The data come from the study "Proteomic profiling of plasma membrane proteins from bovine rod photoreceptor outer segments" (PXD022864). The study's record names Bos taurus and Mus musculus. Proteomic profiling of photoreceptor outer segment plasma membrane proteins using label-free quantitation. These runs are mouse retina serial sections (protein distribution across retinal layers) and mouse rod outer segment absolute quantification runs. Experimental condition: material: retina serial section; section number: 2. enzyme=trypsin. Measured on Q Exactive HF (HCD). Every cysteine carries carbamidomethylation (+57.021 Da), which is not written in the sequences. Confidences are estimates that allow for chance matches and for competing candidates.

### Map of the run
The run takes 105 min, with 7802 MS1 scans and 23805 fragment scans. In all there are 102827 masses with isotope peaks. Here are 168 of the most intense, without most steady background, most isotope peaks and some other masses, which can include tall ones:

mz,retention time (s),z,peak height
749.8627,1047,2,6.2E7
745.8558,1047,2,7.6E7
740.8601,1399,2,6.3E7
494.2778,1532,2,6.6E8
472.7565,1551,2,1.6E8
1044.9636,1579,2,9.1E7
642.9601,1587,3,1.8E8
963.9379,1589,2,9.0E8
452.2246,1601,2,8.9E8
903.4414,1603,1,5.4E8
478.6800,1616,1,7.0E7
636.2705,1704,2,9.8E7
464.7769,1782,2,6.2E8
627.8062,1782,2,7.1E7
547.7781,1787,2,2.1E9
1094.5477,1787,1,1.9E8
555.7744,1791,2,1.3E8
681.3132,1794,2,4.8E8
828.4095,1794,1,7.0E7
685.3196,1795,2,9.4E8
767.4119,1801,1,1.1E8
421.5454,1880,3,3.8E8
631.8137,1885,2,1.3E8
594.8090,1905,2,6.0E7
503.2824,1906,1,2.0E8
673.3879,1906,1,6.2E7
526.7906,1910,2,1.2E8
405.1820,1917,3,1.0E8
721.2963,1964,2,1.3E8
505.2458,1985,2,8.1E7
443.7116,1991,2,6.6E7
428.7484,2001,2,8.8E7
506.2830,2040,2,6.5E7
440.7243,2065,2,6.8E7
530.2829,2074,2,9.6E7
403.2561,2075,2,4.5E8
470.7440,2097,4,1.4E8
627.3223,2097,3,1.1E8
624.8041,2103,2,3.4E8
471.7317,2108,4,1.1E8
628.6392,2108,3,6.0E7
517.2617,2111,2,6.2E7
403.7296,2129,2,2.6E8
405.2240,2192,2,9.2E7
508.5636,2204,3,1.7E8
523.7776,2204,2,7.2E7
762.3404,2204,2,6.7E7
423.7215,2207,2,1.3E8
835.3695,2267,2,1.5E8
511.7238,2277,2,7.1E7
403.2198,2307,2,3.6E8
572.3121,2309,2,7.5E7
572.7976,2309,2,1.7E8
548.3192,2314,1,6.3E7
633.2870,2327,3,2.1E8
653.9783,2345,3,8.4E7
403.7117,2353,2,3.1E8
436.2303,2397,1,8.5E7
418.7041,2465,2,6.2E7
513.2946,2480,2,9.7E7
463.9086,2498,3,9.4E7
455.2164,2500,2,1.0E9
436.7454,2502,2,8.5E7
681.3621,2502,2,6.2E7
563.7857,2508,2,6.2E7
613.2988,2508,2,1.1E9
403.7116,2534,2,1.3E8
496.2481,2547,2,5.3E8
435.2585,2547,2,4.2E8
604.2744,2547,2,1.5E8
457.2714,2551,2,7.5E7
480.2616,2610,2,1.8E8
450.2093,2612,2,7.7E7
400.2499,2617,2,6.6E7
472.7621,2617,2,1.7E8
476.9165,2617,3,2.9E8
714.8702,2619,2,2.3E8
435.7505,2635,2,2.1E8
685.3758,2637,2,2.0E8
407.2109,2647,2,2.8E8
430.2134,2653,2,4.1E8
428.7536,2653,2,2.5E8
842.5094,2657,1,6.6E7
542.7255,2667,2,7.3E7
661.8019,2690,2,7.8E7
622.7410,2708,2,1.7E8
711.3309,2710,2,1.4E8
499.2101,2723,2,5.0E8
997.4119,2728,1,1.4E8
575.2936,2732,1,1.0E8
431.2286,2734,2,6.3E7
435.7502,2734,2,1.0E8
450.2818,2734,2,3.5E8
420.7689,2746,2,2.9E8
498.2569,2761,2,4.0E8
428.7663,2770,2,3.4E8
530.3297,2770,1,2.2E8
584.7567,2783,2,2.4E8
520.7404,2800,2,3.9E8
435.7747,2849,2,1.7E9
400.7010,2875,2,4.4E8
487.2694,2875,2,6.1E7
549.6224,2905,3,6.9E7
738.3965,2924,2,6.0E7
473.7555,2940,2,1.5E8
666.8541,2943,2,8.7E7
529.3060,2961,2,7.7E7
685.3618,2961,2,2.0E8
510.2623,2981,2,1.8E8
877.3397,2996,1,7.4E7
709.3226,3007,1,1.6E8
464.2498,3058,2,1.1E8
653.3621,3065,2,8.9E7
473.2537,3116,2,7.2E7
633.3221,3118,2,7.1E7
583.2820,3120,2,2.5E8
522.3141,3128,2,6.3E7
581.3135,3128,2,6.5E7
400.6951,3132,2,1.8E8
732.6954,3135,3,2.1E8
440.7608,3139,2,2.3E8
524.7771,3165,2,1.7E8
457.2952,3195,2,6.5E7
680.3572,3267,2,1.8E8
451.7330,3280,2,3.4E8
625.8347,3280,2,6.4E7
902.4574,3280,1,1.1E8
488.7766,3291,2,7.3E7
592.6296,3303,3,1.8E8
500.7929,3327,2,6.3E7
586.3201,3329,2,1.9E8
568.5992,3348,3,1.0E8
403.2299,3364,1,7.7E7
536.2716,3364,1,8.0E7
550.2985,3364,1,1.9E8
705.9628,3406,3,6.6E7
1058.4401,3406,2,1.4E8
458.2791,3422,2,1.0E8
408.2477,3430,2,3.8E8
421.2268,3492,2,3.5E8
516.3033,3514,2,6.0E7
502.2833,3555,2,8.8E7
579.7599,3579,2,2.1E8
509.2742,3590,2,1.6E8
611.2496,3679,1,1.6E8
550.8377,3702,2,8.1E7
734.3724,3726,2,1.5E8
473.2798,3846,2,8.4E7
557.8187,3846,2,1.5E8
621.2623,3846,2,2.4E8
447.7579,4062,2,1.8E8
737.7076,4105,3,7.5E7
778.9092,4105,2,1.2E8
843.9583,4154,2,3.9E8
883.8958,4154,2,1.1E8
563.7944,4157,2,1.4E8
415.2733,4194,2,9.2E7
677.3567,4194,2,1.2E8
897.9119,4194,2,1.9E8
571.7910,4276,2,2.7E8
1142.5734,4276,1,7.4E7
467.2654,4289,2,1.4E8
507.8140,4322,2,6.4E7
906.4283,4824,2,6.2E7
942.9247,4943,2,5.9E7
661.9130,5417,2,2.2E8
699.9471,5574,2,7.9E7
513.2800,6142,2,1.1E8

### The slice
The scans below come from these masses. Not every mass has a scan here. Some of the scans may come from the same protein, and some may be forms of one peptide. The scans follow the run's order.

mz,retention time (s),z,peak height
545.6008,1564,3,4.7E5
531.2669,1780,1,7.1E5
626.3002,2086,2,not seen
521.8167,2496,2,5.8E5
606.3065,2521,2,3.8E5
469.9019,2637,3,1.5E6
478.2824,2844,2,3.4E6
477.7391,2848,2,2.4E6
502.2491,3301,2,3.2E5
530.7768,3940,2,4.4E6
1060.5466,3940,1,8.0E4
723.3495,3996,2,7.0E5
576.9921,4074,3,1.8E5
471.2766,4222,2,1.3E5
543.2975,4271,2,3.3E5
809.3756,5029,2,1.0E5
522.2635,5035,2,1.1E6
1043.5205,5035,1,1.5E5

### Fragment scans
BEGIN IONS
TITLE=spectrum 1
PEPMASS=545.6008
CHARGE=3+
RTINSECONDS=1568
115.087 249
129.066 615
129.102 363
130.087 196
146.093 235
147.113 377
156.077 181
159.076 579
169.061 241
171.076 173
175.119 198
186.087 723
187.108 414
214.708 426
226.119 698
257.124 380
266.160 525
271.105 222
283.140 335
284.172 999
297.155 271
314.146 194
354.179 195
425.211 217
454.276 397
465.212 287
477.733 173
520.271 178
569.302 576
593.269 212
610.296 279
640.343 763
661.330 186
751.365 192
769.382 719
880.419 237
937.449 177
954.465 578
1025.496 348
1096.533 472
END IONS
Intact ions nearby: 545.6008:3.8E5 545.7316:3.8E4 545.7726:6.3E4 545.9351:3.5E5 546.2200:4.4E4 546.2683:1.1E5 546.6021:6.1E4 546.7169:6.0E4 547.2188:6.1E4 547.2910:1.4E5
Putative peptide: AGQGPQAAGQEADAVHK
Confidence: 99%
Source protein: Nephrocystin-4 (Nphp4, P59240)
Explained peaks: 284.172 -> y2, 640.343 -> y6, 186.087 -> GQ internal, 769.382 -> y7, 226.119 -> PQ internal, 129.066 -> b2, 954.465 -> y9, 569.302 -> y5, 266.160 -> y2-18, 1096.533 -> y11, 454.276 -> y4, 257.124 -> b3, 147.113 -> y1, 129.102 -> y1-18, 1025.496 -> y10, 283.140 -> QGP internal, 610.296 -> b7, 297.155 -> PQA internal, 880.419 -> y8-17, 425.211 -> PQAAG internal, 593.269 -> b7-17, 130.087 -> y1-17, 354.179 -> GPQA internal, 314.146 -> b4, 751.365 -> y7-18, 661.330 -> y13^2, 937.449 -> y9-17, 477.733 -> y9^2

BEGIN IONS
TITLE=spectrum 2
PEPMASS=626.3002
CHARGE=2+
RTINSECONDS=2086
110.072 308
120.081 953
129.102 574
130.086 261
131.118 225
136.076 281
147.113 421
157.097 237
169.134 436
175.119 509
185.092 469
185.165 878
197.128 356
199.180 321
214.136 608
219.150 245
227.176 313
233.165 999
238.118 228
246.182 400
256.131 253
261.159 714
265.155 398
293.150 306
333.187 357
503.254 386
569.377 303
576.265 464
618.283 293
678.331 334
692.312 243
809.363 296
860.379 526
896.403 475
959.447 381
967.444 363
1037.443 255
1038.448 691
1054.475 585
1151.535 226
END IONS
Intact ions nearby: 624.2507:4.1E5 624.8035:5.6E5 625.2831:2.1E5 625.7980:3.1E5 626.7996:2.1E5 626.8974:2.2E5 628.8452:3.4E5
Putative peptide: VPSASMSSEEVK selected as M+1
Confidence: 99%
Source protein: Nephrocystin-4 (Nphp4, P59240)
Explained peaks: 1038.448 -> y10-17 isotope, 1054.475 -> y10, 129.102 -> y1-18, 896.403 -> y8, 576.265 -> y11^2, 169.134 -> a2, 147.113 -> y1, 246.182 -> y2, 967.444 -> y9, 197.128 -> b2, 678.331 -> y6, 809.363 -> y7, 130.086 -> y1-17, 1037.443 -> y10-17, 256.131 -> PSA internal, 238.118 -> PSA-18 internal, 1151.535 -> y11

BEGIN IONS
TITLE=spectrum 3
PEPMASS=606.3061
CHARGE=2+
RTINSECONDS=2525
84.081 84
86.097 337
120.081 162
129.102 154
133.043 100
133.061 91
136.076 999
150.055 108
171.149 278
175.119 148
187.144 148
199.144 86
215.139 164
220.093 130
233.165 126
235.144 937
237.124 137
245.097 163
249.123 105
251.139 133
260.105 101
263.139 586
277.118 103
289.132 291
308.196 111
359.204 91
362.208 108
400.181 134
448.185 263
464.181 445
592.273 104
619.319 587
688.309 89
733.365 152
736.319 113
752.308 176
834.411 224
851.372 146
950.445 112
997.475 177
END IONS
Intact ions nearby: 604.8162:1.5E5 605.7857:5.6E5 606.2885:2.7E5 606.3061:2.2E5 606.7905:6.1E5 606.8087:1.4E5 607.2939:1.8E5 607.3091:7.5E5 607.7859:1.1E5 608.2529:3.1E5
Putative peptide: ITYTNPYPSR
Confidence: 99%
Source protein: Nephrocystin-4 (Nphp4, P59240)
Explained peaks: 136.076 -> imm. Y, 619.319 -> y5, 86.097 -> imm. L/I, 834.411 -> y7, 997.475 -> y8, 215.139 -> b2, 733.365 -> y6, 187.144 -> a2, 175.119 -> y1, 359.204 -> y3

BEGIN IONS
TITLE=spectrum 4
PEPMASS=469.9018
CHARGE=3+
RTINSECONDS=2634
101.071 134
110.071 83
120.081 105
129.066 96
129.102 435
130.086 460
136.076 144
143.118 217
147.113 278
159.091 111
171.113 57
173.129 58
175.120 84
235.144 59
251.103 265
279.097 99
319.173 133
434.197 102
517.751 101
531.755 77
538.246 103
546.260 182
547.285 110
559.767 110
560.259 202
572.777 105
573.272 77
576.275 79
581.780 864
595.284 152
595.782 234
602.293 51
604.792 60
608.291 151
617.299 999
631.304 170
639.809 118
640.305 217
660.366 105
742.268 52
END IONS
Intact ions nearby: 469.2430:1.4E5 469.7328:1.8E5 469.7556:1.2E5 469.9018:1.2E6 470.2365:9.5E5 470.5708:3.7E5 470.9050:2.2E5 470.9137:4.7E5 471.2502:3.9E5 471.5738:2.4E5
Putative peptide: KATVDM[+31.9898]LQAEGGR
Confidence: 30%
Source protein: Microtubule-actin cross-linking factor 1, isoforms 1/2/3/4 (Macf1, Q9QXZ0), if the peptide is right
Explained peaks: 617.299 -> y6, 595.782 -> y11-18^2, 640.305 -> y12^2, 631.304 -> y12-18^2, 608.291 -> b12-18^2, 101.071 -> imm. Q, 175.120 -> y1, 604.792 -> y11^2

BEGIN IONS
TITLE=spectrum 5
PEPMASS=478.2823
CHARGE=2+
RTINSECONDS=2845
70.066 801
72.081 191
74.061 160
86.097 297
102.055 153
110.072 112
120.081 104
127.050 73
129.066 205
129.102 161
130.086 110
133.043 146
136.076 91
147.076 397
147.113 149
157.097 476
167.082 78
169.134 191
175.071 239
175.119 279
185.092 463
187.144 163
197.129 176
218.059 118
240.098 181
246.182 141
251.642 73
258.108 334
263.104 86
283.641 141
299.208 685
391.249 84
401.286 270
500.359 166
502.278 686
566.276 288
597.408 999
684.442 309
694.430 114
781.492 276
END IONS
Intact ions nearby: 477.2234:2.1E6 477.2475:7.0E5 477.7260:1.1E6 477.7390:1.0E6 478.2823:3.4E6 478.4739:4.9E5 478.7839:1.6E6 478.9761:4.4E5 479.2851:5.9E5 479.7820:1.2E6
Putative peptide: SSPSPVILR
Confidence: 99%
Source protein: Regulator of G-protein signaling 9 (Rgs9, O54828)
Explained peaks: 597.408 -> y5, 70.066 -> imm. P, 299.208 -> y5^2, 157.097 -> SP-28 internal, 185.092 -> SP internal, 147.076 -> a2, 684.442 -> y6, 86.097 -> imm. L/I, 175.119 -> y1, 781.492 -> y7, 401.286 -> y3, 175.071 -> b2, 72.081 -> imm. V, 169.134 -> PV-28 internal, 197.129 -> PV internal, 500.359 -> y4, 391.249 -> y7^2, 167.082 -> SP-18 internal

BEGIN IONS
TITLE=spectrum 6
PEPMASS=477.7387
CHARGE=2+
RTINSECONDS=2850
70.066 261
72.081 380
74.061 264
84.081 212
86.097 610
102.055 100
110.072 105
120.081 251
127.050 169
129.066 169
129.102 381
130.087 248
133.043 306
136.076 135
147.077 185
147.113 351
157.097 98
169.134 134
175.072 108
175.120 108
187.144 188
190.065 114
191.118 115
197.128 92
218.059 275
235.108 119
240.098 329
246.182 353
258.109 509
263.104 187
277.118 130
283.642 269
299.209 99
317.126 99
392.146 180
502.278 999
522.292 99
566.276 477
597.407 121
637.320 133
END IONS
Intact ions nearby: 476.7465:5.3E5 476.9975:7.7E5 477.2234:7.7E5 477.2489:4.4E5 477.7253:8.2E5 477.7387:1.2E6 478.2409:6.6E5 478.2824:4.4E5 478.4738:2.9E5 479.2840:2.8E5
Putative peptide: SSTLPFM[+15.9949]R
Confidence: 90%
Source protein: Regulator of G-protein signaling 9 (Rgs9, O54828)
Explained peaks: 502.278 -> y4-64, 86.097 -> imm. L/I, 258.109 -> b3-18, 566.276 -> y4, 283.642 -> y4^2, 74.061 -> imm. T, 70.066 -> imm. P, 120.081 -> imm. F, 147.077 -> a2, 175.120 -> y1, 175.072 -> b2

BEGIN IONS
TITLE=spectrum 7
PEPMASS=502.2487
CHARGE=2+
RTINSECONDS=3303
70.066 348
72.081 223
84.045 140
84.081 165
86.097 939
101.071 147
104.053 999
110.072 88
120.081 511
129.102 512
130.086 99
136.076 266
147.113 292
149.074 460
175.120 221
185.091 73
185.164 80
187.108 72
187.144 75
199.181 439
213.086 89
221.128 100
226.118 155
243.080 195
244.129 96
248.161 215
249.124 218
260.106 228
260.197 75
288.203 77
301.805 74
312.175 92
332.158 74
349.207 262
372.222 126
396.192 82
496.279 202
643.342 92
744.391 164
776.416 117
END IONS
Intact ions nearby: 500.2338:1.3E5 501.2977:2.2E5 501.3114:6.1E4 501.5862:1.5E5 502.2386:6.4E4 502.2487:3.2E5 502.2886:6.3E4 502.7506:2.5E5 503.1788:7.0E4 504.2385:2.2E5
Putative peptide: MQTFFTTK
Confidence: 99%
Source protein: Sodium/potassium/calcium exchanger 4 (Slc24a4, Q8CGQ8)
Explained peaks: 104.053 -> imm. M, 129.102 -> y1-18, 120.081 -> imm. F, 147.113 -> y1, 349.207 -> y3, 260.106 -> b2, 248.161 -> y2, 496.279 -> y4, 243.080 -> b2-17, 84.081 -> imm. K-17, 744.391 -> y6, 101.071 -> imm. Q, 84.045 -> imm. Q-17, 130.086 -> y1-17, 643.342 -> y5, 396.192 -> TFF internal

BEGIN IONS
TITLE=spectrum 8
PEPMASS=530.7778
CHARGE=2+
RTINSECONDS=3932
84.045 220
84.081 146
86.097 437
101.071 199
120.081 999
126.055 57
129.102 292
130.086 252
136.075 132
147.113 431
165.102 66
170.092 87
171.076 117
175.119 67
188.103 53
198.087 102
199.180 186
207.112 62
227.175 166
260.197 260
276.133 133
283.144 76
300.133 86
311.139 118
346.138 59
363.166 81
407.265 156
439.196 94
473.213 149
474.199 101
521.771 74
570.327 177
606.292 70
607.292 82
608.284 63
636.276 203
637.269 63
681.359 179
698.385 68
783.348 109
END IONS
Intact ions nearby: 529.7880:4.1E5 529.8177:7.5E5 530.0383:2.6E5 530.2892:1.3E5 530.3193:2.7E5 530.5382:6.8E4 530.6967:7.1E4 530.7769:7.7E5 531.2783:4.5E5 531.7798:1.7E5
Putative peptide: QSFQYFLK
Confidence: 99%
Source protein: Regulator of G-protein signaling 9 (Rgs9, O54828)
Explained peaks: 120.081 -> imm. F, 86.097 -> imm. L/I, 147.113 -> y1, 129.102 -> y1-18, 260.197 -> y2, 130.086 -> y1-17, 84.045 -> imm. Q-17, 636.276 -> b5-18, 101.071 -> a1, 681.359 -> y5-17, 570.327 -> y4, 407.265 -> y3, 473.213 -> b4-18, 84.081 -> imm. K-17, 276.133 -> FQ internal, 136.075 -> imm. Y, 311.139 -> YF internal, 783.348 -> b6-18, 198.087 -> b2-18, 474.199 -> b4-17, 439.196 -> FQY internal, 363.166 -> b3, 283.144 -> YF-28 internal, 521.771 -> prec-18^2, 698.385 -> y5, 346.138 -> b3-17, 188.103 -> a2

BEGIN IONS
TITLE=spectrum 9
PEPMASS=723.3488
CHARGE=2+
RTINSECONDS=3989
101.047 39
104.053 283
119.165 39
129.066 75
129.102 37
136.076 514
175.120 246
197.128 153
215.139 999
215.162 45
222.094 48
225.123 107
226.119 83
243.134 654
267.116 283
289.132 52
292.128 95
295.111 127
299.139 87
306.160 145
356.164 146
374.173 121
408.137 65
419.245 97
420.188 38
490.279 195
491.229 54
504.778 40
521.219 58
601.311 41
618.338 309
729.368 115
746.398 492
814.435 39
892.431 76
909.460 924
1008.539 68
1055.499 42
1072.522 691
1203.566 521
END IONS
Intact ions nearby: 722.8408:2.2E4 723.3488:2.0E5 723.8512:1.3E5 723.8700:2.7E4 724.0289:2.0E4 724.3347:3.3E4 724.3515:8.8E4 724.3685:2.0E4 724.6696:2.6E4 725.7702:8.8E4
Putative peptide: EIMYYQQALMR
Confidence: 99%
Source protein: Regulator of G-protein signaling 9 (Rgs9, O54828)
Explained peaks: 215.139 -> a2, 909.460 -> y7, 1072.522 -> y8, 243.134 -> b2, 1203.566 -> y9, 136.076 -> imm. Y, 746.398 -> y6, 618.338 -> y5, 104.053 -> imm. M, 267.116 -> MY-28 internal, 175.120 -> y1, 490.279 -> y4, 356.164 -> b3-18, 306.160 -> y2, 295.111 -> MY internal, 374.173 -> b3, 729.368 -> y6-17, 225.123 -> b2-18, 419.245 -> y3, 292.128 -> YQ internal, 892.431 -> y7-17, 289.132 -> y2-17, 1055.499 -> y8-17, 601.311 -> y5-17, 420.188 -> YQQ internal

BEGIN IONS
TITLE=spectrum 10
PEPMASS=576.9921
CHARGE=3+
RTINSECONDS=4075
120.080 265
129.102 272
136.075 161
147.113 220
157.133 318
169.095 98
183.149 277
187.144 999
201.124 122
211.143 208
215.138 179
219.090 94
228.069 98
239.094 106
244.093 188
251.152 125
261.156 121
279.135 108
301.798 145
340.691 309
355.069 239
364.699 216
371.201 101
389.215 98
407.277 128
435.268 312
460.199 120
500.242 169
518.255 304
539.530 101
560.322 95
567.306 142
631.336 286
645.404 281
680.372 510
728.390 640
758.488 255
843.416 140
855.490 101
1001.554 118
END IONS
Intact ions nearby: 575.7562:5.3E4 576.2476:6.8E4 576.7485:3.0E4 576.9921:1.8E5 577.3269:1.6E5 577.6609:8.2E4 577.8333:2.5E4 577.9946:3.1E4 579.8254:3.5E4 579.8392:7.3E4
Putative peptide: ALLHPLLQDPIEQNK
Confidence: 99%
Source protein: Nephrocystin-4 (Nphp4, P59240)
Explained peaks: 728.390 -> y6, 157.133 -> a2, 435.268 -> b4, 518.255 -> y4, 631.336 -> y5, 645.404 -> b6, 129.102 -> y1-18, 758.488 -> b7, 147.113 -> y1, 364.699 -> y6^2, 500.242 -> y4-18, 843.416 -> y7, 407.277 -> a4, 261.156 -> y2, 371.201 -> y3-18, 389.215 -> y3

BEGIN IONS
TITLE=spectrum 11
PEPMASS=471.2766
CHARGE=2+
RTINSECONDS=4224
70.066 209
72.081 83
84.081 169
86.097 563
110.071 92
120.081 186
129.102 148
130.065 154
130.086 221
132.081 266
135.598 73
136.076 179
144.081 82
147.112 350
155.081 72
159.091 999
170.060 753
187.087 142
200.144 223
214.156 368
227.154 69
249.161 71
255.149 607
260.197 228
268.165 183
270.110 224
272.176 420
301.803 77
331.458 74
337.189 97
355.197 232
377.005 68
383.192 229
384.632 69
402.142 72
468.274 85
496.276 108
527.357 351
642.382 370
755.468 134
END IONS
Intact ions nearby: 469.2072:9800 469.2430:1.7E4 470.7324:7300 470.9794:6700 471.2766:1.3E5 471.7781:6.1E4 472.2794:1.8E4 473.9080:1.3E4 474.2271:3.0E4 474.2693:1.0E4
Putative peptide: WLDGPLIK
Confidence: 99%
Source protein: Nephrocystin-4 (Nphp4, P59240)
Explained peaks: 159.091 -> imm. W, 86.097 -> imm. L/I, 272.176 -> a2, 642.382 -> y6, 527.357 -> y5, 147.112 -> y1, 383.192 -> LDGP internal, 260.197 -> y2, 270.110 -> DGP internal, 130.086 -> y1-17, 70.066 -> imm. P, 268.165 -> GPL internal, 84.081 -> imm. K-17, 129.102 -> y1-18, 755.468 -> y7, 155.081 -> GP internal

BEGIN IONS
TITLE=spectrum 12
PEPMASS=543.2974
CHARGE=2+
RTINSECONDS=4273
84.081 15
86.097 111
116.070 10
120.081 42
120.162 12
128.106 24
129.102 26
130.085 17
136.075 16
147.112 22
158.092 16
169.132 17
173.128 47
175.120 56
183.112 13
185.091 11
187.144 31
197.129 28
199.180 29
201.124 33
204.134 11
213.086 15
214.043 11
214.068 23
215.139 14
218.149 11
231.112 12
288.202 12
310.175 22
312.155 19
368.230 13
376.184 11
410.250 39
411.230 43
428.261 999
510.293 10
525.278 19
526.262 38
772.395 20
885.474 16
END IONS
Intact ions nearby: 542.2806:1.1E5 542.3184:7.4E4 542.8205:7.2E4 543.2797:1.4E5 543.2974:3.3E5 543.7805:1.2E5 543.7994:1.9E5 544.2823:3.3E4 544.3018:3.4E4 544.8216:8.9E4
Putative peptide: VTLFDVTYK
Confidence: 99%
Source protein: Nephrocystin-4 (Nphp4, P59240)
Explained peaks: 86.097 -> imm. L/I, 173.128 -> a2, 411.230 -> y3, 120.081 -> imm. F, 201.124 -> b2, 129.102 -> y1-18, 147.112 -> y1, 310.175 -> y2, 772.395 -> y6, 130.085 -> y1-17, 885.474 -> y7, 136.075 -> imm. Y, 84.081 -> imm. K-17, 183.112 -> b2-18, 376.184 -> LFD internal, 510.293 -> y4

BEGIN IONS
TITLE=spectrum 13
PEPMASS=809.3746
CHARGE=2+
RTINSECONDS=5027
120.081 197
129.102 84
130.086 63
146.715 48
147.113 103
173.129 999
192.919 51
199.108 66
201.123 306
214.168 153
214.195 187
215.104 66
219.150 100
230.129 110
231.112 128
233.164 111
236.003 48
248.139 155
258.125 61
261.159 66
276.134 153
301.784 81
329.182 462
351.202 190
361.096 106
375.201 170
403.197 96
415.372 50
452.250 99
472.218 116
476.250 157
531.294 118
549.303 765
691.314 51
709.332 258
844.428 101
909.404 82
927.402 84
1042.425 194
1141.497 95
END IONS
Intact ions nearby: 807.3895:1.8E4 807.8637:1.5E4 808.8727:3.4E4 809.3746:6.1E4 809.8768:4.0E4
Putative peptide: no reliable match

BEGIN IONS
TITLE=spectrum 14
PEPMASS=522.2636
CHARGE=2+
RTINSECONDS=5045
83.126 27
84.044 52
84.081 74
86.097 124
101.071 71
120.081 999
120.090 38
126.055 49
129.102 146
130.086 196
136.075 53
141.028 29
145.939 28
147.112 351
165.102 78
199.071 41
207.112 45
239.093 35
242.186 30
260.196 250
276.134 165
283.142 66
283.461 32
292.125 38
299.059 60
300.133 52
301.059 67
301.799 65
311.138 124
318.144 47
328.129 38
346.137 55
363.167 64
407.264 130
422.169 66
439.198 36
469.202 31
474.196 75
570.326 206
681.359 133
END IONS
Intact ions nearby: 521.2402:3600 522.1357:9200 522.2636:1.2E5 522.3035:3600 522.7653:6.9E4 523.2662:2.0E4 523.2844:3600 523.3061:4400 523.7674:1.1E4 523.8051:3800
Compared with scan 8, the neutral mass is about 17.03 Da lighter. The peaks in common include scan 8's y1, y2, y3 and y4. Moved by the same mass: scan 8's b3 to 346.137.
Putative peptide: [-17.0265]-QSFQYFLK
Confidence: 99%
Source protein: Regulator of G-protein signaling 9 (Rgs9, O54828)
Explained peaks: 120.081 -> imm. F, 147.112 -> y1, 260.196 -> y2, 570.326 -> y4, 130.086 -> y1-17, 276.134 -> FQ internal, 129.102 -> y1-18, 681.359 -> y5-17, 407.264 -> y3, 311.138 -> YF internal, 86.097 -> imm. L/I, 474.196 -> b4, 84.081 -> imm. K-17, 101.071 -> imm. Q, 283.142 -> YF-28 internal, 363.167 -> SFQ internal, 346.137 -> b3, 136.075 -> imm. Y, 84.044 -> a1, 318.144 -> a3, 199.071 -> b2, 328.129 -> b3-18, 292.125 -> QY internal, 439.198 -> FQY internal, 242.186 -> y2-18

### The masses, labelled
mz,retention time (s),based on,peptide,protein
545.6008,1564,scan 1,AGQGPQAAGQEADAVHK,Nphp4
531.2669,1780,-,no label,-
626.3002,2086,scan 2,VPSASMSSEEVK selected as M+1,Nphp4
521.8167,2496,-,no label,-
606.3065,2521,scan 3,ITYTNPYPSR,Nphp4
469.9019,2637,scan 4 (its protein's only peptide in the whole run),KATVDM[+31.9898]LQAEGGR (only a guess),"Macf1, if the peptide is right (rests on one peptide)"
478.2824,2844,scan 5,SSPSPVILR,Rgs9
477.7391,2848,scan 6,SSTLPFM[+15.9949]R,Rgs9
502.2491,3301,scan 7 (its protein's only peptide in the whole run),MQTFFTTK,Slc24a4 (rests on one peptide)
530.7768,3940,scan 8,QSFQYFLK,Rgs9
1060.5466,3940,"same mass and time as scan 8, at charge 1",QSFQYFLK,Rgs9
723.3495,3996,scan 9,EIMYYQQALMR,Rgs9
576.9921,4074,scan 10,ALLHPLLQDPIEQNK,Nphp4
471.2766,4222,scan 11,WLDGPLIK,Nphp4
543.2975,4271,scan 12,VTLFDVTYK,Nphp4
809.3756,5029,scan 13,no label,-
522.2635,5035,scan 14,[-17.0265]-QSFQYFLK,Rgs9
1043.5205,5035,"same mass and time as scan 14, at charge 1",[-17.0265]-QSFQYFLK,Rgs9

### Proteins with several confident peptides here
- Scans 1, 2, 3, 10, 11 and 12: 6 peptides of Nephrocystin-4 (Nphp4, P59240). These scans cover residues 37-44, 60-68, 164-178, 426-437, 896-912 and 1349-1358 of its 1425 residues.
- Scans 5, 6, 8, 9 and 14: 4 peptides of Regulator of G-protein signaling 9 (Rgs9, O54828). These scans cover residues 225-235, 311-318, 427-434 and 439-447 of its 675 residues.